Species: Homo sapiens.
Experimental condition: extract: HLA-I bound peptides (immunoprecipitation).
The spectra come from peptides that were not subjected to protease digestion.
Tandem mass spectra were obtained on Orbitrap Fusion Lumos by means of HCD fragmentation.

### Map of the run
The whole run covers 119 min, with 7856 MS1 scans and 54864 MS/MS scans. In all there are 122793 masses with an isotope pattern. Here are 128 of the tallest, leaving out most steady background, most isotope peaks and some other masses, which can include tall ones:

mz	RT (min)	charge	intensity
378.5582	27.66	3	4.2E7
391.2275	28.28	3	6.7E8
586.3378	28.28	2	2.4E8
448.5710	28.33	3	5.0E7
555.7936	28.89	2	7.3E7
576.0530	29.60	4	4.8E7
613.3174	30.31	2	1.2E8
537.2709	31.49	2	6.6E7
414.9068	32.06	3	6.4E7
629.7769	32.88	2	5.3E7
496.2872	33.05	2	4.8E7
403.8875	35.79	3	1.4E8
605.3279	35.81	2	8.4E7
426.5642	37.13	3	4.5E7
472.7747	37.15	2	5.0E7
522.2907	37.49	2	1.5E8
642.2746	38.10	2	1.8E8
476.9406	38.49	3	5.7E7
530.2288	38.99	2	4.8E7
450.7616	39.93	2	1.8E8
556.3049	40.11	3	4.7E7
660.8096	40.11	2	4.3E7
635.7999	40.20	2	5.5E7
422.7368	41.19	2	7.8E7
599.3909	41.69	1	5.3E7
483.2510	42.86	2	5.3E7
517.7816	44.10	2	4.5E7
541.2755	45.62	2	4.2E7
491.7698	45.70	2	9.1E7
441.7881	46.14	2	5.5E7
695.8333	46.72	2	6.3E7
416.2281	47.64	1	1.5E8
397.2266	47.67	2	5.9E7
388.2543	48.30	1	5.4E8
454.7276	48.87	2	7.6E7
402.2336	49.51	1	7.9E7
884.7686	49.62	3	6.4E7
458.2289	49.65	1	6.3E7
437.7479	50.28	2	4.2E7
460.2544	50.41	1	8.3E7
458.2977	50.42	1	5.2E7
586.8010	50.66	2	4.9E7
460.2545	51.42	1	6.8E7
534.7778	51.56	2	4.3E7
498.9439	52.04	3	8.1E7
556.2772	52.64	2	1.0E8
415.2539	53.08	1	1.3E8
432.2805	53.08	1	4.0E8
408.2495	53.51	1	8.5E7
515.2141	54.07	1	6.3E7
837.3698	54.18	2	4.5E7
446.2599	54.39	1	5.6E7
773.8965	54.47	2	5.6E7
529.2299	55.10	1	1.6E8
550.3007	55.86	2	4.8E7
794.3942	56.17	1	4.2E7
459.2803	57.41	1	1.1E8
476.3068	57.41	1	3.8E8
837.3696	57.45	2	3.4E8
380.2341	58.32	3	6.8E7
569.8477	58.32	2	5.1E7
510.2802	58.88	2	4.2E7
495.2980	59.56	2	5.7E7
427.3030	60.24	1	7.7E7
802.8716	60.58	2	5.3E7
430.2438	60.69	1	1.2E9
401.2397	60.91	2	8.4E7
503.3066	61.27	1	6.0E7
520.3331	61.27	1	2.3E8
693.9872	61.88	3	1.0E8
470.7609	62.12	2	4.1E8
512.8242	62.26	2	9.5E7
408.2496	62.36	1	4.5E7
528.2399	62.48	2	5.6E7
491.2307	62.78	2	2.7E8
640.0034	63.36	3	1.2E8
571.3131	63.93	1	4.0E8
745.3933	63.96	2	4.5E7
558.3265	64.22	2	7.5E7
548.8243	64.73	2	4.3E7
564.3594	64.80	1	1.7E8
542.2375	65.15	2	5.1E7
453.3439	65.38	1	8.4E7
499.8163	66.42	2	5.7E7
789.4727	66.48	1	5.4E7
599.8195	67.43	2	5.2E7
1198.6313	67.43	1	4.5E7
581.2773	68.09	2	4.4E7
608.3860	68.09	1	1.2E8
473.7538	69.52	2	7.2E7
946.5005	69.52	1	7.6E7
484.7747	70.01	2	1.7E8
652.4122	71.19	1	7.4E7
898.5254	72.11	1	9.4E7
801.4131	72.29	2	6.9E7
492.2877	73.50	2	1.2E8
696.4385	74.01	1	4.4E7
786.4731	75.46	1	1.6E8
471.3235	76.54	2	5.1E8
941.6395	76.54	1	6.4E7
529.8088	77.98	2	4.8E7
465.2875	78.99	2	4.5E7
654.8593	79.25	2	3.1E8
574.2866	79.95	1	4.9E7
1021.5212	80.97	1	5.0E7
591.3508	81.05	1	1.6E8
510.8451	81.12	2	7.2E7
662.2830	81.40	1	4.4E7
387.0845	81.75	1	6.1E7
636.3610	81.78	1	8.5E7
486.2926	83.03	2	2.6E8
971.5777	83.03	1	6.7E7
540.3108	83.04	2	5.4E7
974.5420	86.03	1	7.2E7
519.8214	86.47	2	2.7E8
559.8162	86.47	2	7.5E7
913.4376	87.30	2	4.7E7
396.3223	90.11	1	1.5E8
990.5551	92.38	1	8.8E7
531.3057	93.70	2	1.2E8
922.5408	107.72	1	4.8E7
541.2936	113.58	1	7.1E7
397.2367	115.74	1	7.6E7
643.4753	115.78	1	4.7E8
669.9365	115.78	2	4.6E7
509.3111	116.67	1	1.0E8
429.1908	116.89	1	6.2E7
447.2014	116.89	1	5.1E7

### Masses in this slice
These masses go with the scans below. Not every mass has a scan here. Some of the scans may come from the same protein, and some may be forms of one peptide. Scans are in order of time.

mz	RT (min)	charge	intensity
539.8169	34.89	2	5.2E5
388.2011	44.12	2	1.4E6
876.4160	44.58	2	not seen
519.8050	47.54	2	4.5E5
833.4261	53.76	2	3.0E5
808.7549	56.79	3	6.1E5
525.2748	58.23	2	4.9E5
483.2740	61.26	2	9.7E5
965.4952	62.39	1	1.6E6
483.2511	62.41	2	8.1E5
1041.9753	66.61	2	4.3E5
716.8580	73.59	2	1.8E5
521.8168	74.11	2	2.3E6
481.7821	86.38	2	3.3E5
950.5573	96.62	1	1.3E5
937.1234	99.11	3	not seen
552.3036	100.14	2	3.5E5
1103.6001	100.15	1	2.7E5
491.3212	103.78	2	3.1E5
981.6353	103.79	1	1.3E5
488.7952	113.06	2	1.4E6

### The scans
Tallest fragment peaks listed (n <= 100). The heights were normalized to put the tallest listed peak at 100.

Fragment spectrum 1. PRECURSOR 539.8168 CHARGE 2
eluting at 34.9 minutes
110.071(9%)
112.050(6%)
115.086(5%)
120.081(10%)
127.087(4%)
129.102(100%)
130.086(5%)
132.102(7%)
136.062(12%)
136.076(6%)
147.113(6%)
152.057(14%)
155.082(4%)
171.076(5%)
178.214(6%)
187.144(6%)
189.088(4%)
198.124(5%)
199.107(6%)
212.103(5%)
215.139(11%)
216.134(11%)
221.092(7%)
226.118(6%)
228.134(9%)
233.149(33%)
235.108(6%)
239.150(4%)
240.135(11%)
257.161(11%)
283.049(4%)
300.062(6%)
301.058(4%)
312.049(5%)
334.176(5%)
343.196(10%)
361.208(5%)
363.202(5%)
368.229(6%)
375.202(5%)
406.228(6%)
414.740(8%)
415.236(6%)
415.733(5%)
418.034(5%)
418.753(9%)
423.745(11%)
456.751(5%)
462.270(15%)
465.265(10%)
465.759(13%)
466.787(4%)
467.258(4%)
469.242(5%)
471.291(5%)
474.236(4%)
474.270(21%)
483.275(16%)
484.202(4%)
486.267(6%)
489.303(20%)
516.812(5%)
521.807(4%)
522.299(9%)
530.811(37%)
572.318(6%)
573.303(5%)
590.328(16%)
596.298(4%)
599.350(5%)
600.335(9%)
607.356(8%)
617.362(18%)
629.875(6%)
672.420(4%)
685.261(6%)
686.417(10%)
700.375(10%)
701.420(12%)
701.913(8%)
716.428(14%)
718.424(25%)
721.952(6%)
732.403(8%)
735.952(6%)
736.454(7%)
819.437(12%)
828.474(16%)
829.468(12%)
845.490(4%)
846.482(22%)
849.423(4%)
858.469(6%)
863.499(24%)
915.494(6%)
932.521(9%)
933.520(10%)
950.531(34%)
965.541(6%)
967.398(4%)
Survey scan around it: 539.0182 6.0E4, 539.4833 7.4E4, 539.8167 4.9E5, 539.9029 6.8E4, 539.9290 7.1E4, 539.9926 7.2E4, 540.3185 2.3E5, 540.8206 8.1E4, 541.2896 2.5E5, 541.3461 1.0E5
Labelled peaks: 120.081 -> imm. F; 132.102 -> y1; 198.124 -> b2-18; 199.107 -> b2-17; 215.139 -> y2-18; 216.134 -> b2; 228.134 -> VQ internal; 233.149 -> y2; 235.108 -> SF internal; 257.161 -> QK internal; 334.176 -> SFV internal; 343.196 -> y3-18; 361.208 -> y3; 363.202 -> b3; 375.202 -> FVQ internal; 414.740 -> b7-18(2+); 423.745 -> b7(2+); 462.270 -> b4; 465.265 -> b8-18(2+); 465.759 -> b8-17(2+); 467.258 -> y8-17(2+); 471.291 -> y4-18; 474.270 -> b8(2+); 486.267 -> QKQT internal; 489.303 -> y4; 530.811 -> precursor-18(2+); 572.318 -> b5-18; 573.303 -> b5-17; 590.328 -> b5; 599.350 -> y5-18; 600.335 -> y5-17; 617.362 -> y5; 716.428 -> y6; 718.424 -> b6; 828.474 -> b7-18; 845.490 -> y7-18; 846.482 -> b7; 863.499 -> y7; 932.521 -> y8-18; 933.520 -> y8-18 M+1; 950.531 -> y8
Leading candidate: KSFVQKQTL, probability 99%
From: Zinc finger protein 366 (ZNF366, Q8N895)

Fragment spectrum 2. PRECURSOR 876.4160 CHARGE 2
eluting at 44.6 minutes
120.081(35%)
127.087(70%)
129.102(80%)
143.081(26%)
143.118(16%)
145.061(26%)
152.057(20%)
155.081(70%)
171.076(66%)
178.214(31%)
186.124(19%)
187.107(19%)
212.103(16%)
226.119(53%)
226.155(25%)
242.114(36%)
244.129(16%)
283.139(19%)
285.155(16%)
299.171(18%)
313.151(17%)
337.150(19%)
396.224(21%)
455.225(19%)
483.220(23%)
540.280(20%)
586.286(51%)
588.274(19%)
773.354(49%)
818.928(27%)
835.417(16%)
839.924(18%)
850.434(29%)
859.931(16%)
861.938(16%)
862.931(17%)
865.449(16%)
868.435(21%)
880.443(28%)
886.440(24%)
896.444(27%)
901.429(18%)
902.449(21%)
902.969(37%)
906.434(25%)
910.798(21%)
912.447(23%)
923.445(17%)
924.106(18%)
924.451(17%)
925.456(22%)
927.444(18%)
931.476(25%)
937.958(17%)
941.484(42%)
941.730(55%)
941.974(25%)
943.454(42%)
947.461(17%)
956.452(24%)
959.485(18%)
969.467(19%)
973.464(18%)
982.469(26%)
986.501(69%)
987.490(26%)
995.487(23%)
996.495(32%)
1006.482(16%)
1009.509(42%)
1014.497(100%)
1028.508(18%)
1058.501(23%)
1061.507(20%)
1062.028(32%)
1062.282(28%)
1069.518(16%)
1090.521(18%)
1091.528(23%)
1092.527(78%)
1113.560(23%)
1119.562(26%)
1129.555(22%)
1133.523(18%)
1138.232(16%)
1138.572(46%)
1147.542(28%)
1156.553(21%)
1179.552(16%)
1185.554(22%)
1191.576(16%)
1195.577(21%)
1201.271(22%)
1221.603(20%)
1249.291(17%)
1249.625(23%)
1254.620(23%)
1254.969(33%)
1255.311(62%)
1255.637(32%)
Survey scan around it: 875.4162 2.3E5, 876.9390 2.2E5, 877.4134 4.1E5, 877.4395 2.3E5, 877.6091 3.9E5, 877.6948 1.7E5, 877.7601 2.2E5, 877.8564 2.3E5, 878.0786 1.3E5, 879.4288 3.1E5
Labelled peaks: nothing assigned
Leading candidate: unknown

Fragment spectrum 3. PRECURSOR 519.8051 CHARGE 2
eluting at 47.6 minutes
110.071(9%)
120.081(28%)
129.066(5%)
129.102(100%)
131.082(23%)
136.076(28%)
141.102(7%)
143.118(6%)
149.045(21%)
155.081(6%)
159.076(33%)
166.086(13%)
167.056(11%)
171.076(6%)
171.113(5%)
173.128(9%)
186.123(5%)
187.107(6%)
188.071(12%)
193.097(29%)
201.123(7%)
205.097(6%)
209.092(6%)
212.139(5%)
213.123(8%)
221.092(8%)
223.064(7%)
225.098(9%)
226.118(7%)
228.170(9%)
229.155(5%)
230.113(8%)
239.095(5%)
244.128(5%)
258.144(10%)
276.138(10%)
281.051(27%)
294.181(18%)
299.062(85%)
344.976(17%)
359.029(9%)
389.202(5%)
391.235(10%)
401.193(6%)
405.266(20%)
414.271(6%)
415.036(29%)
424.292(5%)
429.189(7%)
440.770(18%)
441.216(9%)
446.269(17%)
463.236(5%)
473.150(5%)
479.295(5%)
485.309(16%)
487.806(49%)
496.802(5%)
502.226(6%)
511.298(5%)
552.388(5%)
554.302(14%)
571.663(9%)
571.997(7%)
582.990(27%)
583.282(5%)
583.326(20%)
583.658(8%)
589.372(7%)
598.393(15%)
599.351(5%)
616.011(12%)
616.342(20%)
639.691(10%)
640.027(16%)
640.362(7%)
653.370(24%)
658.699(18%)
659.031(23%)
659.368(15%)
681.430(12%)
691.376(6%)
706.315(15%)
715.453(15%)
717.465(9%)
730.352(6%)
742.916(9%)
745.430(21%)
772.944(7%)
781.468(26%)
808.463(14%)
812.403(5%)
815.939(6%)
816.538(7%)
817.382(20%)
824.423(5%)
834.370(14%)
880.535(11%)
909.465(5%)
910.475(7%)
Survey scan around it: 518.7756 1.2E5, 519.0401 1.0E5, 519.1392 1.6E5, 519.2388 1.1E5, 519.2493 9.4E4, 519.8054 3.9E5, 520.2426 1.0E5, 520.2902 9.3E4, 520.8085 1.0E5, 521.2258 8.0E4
Labelled peaks: 120.081 -> imm. F; 131.082 -> a2; 159.076 -> b2; 166.086 -> y1; 258.144 -> b3; 294.181 -> y2; 391.235 -> y6(2+); 440.770 -> y7(2+); 441.216 -> y3; 485.309 -> b5; 487.806 -> precursor-64(2+); 554.302 -> y4; 589.372 -> y5-64; 598.393 -> b6; 653.370 -> y5; 681.430 -> b7-64; 717.465 -> y6-64; 745.430 -> b7; 781.468 -> y6; 816.538 -> y7-64; 880.535 -> y7
Leading candidate: SAVKVLM[+15.9949]KF, probability 99%
From: AP-1 complex subunit beta-1 (AP1B1, Q10567) (or a close relative)
Probably mixed in: GYSFGHPSSV, 2+, precursor 519.24. Ions: 221.092 -> b2; 389.202 -> y4; 583.282 -> y6; 730.352 -> y7; 817.382 -> y8

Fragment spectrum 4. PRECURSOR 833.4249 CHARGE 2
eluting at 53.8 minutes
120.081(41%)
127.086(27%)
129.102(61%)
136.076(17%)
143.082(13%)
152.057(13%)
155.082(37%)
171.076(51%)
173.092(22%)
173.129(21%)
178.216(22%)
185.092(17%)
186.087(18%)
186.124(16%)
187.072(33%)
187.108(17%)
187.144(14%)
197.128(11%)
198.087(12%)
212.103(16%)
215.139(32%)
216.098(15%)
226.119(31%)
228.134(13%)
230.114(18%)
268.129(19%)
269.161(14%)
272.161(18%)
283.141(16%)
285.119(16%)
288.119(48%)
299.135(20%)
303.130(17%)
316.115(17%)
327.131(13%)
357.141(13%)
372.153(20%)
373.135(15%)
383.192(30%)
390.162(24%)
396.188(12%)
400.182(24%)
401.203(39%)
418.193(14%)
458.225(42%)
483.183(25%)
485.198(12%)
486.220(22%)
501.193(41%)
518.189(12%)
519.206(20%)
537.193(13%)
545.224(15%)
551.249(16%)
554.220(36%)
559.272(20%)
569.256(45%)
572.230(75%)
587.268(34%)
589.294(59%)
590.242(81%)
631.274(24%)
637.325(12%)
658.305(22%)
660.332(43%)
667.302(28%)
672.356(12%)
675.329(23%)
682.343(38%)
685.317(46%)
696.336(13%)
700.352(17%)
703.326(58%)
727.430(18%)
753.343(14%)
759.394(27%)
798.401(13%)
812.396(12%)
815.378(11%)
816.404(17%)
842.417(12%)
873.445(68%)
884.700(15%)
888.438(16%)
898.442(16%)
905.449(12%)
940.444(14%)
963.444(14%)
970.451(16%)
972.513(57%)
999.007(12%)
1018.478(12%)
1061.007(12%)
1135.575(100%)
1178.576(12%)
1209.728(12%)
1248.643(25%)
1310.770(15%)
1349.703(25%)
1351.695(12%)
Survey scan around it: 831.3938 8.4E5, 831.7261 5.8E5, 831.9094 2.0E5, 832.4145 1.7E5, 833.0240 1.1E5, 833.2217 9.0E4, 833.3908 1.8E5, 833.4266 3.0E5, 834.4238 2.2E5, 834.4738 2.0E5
Labelled peaks: 136.076 -> imm. Y; 171.076 -> b2-18; 299.135 -> b3-18; 400.182 -> b4-18; 418.193 -> b4; 589.294 -> y5; 660.332 -> y6; 759.394 -> y7; 873.445 -> y8; 972.513 -> y9; 1135.575 -> y10; 1248.643 -> y11; 1349.703 -> y12
Leading candidate: STQTLYVNVAPRDTT, probability 99%
From: Vascular cell adhesion protein 1 (VCAM1, P19320)

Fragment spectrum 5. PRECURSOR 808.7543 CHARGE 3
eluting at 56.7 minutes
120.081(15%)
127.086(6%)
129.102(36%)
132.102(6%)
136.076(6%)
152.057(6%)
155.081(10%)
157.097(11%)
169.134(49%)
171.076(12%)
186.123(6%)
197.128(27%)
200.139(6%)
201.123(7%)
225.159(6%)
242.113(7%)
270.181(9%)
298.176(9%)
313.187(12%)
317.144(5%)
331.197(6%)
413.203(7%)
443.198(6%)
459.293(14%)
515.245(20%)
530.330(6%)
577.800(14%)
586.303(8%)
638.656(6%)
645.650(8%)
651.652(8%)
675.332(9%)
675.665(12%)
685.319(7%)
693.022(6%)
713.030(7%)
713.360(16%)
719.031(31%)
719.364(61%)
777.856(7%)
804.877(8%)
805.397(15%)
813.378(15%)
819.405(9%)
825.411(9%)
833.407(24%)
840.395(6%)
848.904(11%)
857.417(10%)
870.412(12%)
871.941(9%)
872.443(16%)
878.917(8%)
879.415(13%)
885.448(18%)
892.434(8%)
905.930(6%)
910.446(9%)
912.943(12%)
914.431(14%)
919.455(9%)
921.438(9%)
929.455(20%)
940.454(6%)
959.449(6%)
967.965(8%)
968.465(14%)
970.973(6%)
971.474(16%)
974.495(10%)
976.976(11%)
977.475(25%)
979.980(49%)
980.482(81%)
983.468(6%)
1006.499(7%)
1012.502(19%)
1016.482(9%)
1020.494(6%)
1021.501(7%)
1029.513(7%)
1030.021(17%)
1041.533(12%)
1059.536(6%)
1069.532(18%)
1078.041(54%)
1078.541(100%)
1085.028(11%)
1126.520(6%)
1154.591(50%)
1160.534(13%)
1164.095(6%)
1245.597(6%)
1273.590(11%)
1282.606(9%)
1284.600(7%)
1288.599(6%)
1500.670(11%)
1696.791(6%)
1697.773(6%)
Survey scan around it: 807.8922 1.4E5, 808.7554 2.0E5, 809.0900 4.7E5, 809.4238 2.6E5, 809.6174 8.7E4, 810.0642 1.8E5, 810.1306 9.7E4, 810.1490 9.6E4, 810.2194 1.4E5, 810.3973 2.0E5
Labelled peaks: 129.102 -> a2; 132.102 -> y1; 157.097 -> b2; 270.181 -> b3; 298.176 -> PVT internal; 313.187 -> y3-18; 331.197 -> y3; 413.203 -> PVTD internal; 459.293 -> y4; 530.330 -> y5; 719.031 -> y21(3+); 719.364 -> y21(3+) M+1; 871.941 -> y17(2+); 872.443 -> y17(2+) M+1; 929.455 -> y18(2+); 970.973 -> y19-18(2+); 971.474 -> y19-17(2+); 979.980 -> y19(2+); 980.482 -> y19(2+) M+1; 1029.513 -> y20(2+); 1030.021 -> y20(2+) M+1; 1041.533 -> y11-18; 1059.536 -> y11; 1069.532 -> y21-17(2+); 1078.041 -> y21(2+); 1078.541 -> y21(2+) M+1
Leading candidate: VGIPVTDENGNRLGESANAAKQAI, probability 90%
From: Sideroflexin-1 (SFXN1, Q9H9B4)

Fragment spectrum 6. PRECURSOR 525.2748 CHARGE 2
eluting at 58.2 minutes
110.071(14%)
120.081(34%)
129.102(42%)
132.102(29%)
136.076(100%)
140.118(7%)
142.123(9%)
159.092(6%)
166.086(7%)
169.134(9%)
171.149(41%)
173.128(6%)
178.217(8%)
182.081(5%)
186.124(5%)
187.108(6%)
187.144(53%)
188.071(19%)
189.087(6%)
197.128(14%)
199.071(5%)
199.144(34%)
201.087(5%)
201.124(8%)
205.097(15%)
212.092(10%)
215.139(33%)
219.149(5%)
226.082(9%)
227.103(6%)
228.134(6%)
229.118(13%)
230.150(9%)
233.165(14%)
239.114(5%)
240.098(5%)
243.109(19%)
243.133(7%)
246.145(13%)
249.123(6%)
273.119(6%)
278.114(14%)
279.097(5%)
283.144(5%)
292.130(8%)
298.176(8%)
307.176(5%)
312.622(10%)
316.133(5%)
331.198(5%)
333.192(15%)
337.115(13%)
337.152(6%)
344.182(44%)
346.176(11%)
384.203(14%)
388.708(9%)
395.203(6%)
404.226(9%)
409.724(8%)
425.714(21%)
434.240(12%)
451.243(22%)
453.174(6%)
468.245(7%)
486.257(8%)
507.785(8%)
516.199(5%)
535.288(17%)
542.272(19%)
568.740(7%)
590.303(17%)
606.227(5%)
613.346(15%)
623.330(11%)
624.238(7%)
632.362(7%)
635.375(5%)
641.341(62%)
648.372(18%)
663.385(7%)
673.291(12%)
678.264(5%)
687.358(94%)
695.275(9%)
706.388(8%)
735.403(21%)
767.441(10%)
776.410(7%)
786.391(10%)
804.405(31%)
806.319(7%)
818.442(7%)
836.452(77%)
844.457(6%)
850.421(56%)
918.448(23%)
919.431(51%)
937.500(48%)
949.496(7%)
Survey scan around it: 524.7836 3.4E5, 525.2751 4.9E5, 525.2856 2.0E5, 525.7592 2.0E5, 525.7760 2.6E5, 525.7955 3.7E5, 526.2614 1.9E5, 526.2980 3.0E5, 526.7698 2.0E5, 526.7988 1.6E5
Labelled peaks: 110.071 -> imm. H; 120.081 -> imm. F; 132.102 -> y1; 136.076 -> imm. Y; 219.149 -> a2; 228.134 -> y2-18; 229.118 -> y2-17; 246.145 -> y2; 384.203 -> b3; 395.203 -> VHTG internal; 542.272 -> b5; 613.346 -> a6; 623.330 -> b6-18; 641.341 -> b6; 776.410 -> a7; 786.391 -> b7-18; 804.405 -> b7; 918.448 -> b8
Leading candidate: FVHTGVYNL, probability 95%
From: Trafficking protein particle complex subunit 8 (TRAPPC8, Q9Y2L5)

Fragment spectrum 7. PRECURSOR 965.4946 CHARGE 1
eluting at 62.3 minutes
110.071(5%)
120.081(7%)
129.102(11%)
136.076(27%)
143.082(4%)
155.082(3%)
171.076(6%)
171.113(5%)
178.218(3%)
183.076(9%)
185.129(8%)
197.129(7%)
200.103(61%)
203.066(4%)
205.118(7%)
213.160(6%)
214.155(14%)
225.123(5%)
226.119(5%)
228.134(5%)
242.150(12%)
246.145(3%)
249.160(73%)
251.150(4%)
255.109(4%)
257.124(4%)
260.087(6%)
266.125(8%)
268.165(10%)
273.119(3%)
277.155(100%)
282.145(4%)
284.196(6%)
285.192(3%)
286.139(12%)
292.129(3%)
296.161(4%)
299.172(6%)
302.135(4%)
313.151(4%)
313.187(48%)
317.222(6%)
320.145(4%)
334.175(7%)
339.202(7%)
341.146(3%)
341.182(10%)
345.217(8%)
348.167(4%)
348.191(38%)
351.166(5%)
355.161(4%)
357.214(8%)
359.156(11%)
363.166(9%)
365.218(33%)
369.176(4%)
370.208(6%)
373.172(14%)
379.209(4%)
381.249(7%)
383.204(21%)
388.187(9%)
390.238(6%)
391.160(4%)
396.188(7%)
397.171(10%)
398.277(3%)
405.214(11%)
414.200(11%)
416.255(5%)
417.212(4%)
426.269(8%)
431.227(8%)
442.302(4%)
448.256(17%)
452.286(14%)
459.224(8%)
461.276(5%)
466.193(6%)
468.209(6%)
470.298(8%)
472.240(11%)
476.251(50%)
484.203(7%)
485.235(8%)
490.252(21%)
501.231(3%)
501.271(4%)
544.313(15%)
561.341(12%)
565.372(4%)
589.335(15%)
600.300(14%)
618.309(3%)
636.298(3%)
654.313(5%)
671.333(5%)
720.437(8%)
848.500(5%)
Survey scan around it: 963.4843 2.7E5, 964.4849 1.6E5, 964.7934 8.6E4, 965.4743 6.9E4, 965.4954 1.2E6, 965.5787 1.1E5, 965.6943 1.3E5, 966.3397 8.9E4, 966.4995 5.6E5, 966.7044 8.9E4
Labelled peaks: 136.076 -> imm. Y; 205.118 -> y2; 249.160 -> a2; 260.087 -> GDS internal; 277.155 -> b2; 286.139 -> IGD internal; 299.172 -> QIG internal; 302.135 -> y3-18; 313.187 -> LAQ internal; 320.145 -> y3; 348.191 -> b3; 359.156 -> y4-18; 370.208 -> AQIG internal; 373.172 -> IGDS internal; 414.200 -> QIGD internal; 426.269 -> LAQI internal; 448.256 -> a4; 459.224 -> b4-17; 472.240 -> y5-18; 476.251 -> b4; 490.252 -> y5; 561.341 -> a5; 589.335 -> b5; 600.300 -> y6-18; 618.309 -> y6; 671.333 -> y7-18
Leading candidate: YLAQIGDSV, probability 99%
From: Vascular cell adhesion protein 1 (VCAM1, P19320)

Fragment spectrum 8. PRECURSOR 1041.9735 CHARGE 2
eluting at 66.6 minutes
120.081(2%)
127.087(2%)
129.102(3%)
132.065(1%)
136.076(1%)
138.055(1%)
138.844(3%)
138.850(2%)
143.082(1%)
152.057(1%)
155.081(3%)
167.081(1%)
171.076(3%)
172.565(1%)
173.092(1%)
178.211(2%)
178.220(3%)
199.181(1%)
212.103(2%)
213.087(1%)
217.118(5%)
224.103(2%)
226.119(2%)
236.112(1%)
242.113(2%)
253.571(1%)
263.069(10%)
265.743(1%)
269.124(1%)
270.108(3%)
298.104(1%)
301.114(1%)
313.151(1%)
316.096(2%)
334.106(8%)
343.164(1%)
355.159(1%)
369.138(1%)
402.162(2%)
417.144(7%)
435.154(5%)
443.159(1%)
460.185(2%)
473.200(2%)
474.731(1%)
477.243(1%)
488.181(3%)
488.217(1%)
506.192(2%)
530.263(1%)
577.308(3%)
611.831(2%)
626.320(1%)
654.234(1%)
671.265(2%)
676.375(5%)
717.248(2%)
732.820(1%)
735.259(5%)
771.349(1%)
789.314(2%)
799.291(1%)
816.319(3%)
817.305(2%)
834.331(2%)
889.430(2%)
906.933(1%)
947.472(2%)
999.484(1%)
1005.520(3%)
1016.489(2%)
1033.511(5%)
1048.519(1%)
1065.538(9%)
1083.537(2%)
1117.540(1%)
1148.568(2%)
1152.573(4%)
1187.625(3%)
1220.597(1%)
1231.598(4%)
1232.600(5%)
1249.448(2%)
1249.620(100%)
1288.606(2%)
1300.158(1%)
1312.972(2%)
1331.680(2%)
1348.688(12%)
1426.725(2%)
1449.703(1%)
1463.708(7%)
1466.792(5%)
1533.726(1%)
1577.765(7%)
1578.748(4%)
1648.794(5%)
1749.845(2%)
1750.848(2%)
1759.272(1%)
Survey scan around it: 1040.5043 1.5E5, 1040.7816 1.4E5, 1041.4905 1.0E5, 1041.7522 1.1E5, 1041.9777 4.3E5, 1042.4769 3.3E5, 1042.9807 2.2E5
Labelled peaks: 120.081 -> imm. F; 136.076 -> imm. Y; 155.081 -> AT-18 internal; 173.092 -> AT internal; 217.118 -> y2; 263.069 -> b2; 270.108 -> b3-64; 301.114 -> AND internal; 316.096 -> b3-18; 334.106 -> b3; 402.162 -> TAND internal; 417.144 -> b4-18; 435.154 -> b4; 488.181 -> b5-18; 506.192 -> b5; 577.308 -> y5; 671.265 -> b7-64; 676.375 -> y6; 717.248 -> b7-18; 735.259 -> b7; 816.319 -> b8-18; 817.305 -> b8-17; 834.331 -> b8; 1048.519 -> y9-17; 1065.538 -> y9; 1152.573 -> y10; 1232.600 -> y11-17; 1249.620 -> y11; 1348.688 -> y12; 1463.708 -> y13; 1577.765 -> y14; 1648.794 -> y15; 1749.845 -> y16; 1750.848 -> y16 M+1
Leading candidate: M[+15.9949]DATANDVPSPYEVRGFPT, probability 99%
From: Protein disulfide-isomerase A3 (PDIA3, P30101)

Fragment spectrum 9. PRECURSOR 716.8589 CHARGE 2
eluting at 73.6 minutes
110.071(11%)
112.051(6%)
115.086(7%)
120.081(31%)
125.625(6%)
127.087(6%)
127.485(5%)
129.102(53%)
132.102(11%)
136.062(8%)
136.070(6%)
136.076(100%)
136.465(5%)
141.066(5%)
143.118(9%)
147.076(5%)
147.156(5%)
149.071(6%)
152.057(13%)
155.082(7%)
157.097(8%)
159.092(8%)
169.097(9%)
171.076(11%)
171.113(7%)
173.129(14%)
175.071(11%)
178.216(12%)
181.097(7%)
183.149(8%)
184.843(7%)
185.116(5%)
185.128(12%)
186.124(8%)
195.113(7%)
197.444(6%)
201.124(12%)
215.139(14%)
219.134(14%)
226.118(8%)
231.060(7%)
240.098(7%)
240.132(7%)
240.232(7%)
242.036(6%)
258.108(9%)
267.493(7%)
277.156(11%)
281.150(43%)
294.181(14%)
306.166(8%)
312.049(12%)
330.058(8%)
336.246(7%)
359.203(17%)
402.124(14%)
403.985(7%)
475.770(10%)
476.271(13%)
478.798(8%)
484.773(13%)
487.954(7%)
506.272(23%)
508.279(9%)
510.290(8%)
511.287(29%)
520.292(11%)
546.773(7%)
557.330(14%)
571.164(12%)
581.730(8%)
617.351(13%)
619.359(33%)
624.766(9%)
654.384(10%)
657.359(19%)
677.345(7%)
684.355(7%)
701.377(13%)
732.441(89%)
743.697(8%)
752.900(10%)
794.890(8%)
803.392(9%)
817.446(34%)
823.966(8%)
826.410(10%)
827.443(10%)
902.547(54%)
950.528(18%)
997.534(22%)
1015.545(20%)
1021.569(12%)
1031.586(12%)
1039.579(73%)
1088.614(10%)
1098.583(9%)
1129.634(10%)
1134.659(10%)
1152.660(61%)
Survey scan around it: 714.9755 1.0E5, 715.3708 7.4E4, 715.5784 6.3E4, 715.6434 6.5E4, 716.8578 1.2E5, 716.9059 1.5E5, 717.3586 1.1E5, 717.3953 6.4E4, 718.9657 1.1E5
Labelled peaks: 120.081 -> imm. F; 231.060 -> b2; 359.203 -> y3; 402.124 -> b4; 506.272 -> y4; 571.164 -> b6-17; 619.359 -> y5; 732.441 -> y6; 902.547 -> y8; 1031.586 -> y9; 1088.614 -> y10
Leading candidate: DDNGEGIILFRPS, probability 99%
From: Protein disulfide-isomerase A3 (PDIA3, P30101)

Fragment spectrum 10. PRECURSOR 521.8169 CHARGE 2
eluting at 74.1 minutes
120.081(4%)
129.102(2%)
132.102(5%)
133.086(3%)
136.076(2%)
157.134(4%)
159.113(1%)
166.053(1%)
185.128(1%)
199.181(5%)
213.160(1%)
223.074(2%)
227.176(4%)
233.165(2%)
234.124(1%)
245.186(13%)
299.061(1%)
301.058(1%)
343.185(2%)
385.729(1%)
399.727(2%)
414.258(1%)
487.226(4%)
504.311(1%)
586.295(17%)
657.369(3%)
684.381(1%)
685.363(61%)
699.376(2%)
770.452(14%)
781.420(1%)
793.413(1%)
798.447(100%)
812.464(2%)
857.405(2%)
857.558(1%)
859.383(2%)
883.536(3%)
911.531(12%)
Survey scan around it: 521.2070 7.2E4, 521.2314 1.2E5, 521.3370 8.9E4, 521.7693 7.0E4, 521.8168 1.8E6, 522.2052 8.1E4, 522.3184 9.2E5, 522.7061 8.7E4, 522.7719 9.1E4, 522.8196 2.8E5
Labelled peaks: 132.102 -> y1; 213.160 -> VL internal; 227.176 -> y2-18; 245.186 -> y2; 343.185 -> b6(2+); 399.727 -> b7(2+); 487.226 -> b4; 586.295 -> b5; 657.369 -> a6; 685.363 -> b6; 770.452 -> a7; 781.420 -> b7-17; 798.447 -> b7; 883.536 -> a8; 911.531 -> b8
Leading candidate: NRTDVVLIL, probability 99%
From: Death-associated protein kinase 2 (DAPK2, Q9UIK4)

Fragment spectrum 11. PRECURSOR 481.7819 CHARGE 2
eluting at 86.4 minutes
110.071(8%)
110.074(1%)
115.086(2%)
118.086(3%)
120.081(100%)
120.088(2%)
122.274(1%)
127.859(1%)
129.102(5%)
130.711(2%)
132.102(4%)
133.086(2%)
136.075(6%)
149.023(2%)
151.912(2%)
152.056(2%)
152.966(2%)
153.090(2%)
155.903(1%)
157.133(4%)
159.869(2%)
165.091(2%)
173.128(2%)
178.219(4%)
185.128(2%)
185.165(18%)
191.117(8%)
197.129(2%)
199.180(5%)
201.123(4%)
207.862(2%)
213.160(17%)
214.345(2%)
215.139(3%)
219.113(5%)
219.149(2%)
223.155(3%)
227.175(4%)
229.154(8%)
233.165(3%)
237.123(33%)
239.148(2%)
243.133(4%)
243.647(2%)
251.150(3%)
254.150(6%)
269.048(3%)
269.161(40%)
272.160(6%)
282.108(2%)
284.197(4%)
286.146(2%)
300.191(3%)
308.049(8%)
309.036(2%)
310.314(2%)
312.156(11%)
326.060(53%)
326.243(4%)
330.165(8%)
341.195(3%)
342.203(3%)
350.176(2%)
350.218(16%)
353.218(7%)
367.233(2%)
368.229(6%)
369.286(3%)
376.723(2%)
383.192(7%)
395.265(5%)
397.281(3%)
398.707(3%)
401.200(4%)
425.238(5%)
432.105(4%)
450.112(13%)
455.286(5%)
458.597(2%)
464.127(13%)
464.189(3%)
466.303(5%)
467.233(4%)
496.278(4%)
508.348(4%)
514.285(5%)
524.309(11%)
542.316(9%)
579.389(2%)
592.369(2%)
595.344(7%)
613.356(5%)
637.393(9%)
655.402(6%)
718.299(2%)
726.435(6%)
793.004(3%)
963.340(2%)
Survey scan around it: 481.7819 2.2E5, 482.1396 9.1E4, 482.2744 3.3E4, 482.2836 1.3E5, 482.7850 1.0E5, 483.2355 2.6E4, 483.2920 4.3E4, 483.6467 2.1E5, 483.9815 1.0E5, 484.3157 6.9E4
Labelled peaks: 120.081 -> imm. F; 185.165 -> a2; 213.160 -> b2; 219.113 -> y2-18; 237.123 -> y2; 254.150 -> SIA-18 internal; 272.160 -> SIA internal; 312.156 -> IES-18 internal; 326.243 -> b3; 330.165 -> IES internal; 401.200 -> ESIA internal; 455.286 -> b4; 524.309 -> b5-18; 542.316 -> b5; 637.393 -> b6-18; 655.402 -> b6; 726.435 -> b7
Leading candidate: VLIESIAFA, probability 99%
From: Terminal uridylyltransferase 7 (TUT7, Q5VYS8)

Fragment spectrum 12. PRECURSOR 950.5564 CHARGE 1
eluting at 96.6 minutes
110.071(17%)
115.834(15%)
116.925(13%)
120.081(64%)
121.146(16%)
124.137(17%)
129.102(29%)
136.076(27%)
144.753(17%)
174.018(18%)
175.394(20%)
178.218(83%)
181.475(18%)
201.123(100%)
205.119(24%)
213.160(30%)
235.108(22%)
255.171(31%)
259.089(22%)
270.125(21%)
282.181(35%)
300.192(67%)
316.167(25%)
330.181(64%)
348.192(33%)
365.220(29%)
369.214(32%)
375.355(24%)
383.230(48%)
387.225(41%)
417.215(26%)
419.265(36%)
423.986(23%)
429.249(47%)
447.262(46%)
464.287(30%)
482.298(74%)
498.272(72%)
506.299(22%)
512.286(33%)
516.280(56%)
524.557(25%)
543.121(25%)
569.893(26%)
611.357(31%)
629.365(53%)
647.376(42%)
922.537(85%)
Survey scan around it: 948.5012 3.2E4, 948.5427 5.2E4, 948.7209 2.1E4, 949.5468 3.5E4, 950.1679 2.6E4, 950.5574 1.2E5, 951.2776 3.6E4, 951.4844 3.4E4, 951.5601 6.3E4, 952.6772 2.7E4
Labelled peaks: 120.081 -> imm. F; 201.123 -> b2; 205.119 -> y2; 300.192 -> b3; 330.181 -> FSL-18 internal; 348.192 -> FSL internal; 387.225 -> SLVS internal; 419.265 -> a4; 429.249 -> b4-18; 447.262 -> b4; 516.280 -> b5-18; 629.365 -> b6-18; 647.376 -> b6
Leading candidate: SLVFSLVSV, probability 90%
From: Mitochondrial sodium/calcium exchanger protein (SLC8B1, Q6J4K2)

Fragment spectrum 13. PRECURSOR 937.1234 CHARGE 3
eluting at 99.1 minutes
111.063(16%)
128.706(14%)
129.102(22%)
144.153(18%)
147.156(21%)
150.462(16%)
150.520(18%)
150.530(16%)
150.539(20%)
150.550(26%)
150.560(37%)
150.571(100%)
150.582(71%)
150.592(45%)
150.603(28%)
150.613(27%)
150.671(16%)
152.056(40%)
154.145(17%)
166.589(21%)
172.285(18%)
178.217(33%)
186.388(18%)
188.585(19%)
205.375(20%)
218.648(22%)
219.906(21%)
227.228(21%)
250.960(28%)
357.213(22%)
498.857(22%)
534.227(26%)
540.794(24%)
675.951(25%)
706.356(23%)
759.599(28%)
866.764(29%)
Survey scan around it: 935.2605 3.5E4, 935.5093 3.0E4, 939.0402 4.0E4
Labelled peaks: nothing assigned
Leading candidate: none found

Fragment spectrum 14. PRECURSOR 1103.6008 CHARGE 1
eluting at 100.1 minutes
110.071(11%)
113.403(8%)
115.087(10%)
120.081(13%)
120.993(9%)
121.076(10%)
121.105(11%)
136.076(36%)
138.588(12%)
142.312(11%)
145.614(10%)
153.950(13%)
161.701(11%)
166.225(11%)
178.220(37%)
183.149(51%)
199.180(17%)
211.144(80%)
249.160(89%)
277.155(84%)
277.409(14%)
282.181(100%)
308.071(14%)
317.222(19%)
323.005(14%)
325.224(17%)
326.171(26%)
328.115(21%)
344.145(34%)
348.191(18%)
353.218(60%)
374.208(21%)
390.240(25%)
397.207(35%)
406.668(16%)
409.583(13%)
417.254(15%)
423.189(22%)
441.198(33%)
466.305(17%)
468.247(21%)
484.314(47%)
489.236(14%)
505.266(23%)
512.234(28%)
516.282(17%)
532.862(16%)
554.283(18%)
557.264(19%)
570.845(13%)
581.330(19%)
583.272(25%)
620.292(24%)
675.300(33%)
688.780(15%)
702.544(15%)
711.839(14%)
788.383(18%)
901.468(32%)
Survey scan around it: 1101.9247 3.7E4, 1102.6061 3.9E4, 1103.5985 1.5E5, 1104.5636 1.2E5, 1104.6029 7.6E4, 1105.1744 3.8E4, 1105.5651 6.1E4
Labelled peaks: 136.076 -> imm. Y; 249.160 -> a2; 277.155 -> b2; 282.181 -> PLA internal; 326.171 -> DPL internal; 328.115 -> DDP internal; 344.145 -> LDD internal; 353.218 -> PLAA internal; 390.240 -> b3; 397.207 -> DPLA internal; 441.198 -> LDDP internal; 484.314 -> y5; 505.266 -> b4; 581.330 -> y6-18; 620.292 -> b5; 901.468 -> b8
Leading candidate: YLLDDPLAAL, probability 98%
From: ATP-binding cassette sub-family C member 6 (ABCC6, O95255)

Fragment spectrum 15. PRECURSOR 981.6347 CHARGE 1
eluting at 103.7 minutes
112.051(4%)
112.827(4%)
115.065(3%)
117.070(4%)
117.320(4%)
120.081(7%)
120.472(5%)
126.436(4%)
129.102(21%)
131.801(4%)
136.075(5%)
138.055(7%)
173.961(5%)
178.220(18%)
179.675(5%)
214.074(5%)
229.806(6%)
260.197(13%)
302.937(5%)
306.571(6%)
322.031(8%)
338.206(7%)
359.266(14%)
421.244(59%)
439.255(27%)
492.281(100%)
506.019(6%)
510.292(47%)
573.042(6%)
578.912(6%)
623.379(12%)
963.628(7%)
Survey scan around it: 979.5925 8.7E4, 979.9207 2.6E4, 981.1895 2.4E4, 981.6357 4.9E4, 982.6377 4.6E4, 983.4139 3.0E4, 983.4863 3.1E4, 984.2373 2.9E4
Labelled peaks: 260.197 -> y2; 338.206 -> b3; 359.266 -> y3; 421.244 -> b4-18; 439.255 -> b4; 492.281 -> b5-18; 510.292 -> b5; 623.379 -> b6; 963.628 -> precursor-18
Leading candidate: [-17.0265]-QLLTAIVKL, probability 99%
From: AP-1 complex subunit beta-1 (AP1B1, Q10567)

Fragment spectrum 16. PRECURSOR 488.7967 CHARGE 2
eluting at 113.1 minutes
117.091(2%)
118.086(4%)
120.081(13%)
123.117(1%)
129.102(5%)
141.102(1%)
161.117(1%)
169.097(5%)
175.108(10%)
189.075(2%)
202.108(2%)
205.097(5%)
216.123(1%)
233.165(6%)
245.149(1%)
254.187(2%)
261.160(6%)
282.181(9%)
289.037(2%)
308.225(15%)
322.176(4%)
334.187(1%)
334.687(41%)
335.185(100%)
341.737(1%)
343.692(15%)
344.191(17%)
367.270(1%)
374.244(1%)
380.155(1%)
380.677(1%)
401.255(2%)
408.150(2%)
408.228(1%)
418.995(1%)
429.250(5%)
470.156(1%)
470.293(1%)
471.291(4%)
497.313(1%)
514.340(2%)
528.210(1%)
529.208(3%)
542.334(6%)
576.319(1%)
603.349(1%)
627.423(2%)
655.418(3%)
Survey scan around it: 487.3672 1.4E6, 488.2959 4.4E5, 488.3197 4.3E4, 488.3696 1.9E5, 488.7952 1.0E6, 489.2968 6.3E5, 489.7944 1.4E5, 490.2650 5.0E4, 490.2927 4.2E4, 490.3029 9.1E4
Labelled peaks: 118.086 -> y1; 120.081 -> imm. F; 175.108 -> y2; 233.165 -> a2; 261.160 -> b2; 322.176 -> y3; 374.244 -> b3; 471.291 -> b4; 514.340 -> a5; 542.334 -> b5; 603.349 -> y6; 627.423 -> a6; 655.418 -> b6
Leading candidate: FLLPAIFGV, probability 99%
From: Sodium-dependent phosphate transport protein 1 (SLC17A1, Q14916)

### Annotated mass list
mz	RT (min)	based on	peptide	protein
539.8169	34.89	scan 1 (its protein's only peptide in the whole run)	KSFVQKQTL	ZNF366 (rests on one peptide)
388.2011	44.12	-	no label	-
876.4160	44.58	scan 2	no label	-
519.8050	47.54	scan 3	SAVKVLM[+15.9949]KF	AP1B1 (or a close relative)
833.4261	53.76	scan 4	STQTLYVNVAPRDTT	VCAM1
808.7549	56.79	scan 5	VGIPVTDENGNRLGESANAAKQAI	SFXN1
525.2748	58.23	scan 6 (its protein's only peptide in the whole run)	FVHTGVYNL	TRAPPC8 (rests on one peptide)
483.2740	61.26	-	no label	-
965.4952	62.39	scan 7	YLAQIGDSV	VCAM1
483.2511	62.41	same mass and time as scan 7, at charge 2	YLAQIGDSV	VCAM1
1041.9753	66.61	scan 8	M[+15.9949]DATANDVPSPYEVRGFPT	PDIA3
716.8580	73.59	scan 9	DDNGEGIILFRPS	PDIA3
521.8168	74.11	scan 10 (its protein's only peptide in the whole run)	NRTDVVLIL	DAPK2 (rests on one peptide)
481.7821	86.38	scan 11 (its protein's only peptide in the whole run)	VLIESIAFA	TUT7 (rests on one peptide)
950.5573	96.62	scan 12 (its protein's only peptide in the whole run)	SLVFSLVSV	SLC8B1 (rests on one peptide)
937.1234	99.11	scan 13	no label	-
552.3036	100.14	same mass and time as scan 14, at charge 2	YLLDDPLAAL	ABCC6
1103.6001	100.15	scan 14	YLLDDPLAAL	ABCC6
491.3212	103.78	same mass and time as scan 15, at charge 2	[-17.0265]-QLLTAIVKL	AP1B1
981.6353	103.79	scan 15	[-17.0265]-QLLTAIVKL	AP1B1
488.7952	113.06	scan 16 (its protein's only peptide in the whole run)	FLLPAIFGV	SLC17A1 (rests on one peptide)

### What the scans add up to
- Scans 3 and 15: 2 peptides of AP-1 complex subunit beta-1 (AP1B1, Q10567). These scans cover residues 258-266 and 483-491 of its 949 residues. 1 of the peptides could also come from a close relative.
- Scans 4 and 7: 2 peptides of Vascular cell adhesion protein 1 (VCAM1, P19320). These scans cover residues 35-43 and 501-515 of its 739 residues.
- Scans 8 and 9: 2 peptides of Protein disulfide-isomerase A3 (PDIA3, P30101). These scans cover residues 197-209 and 434-452 of its 505 residues.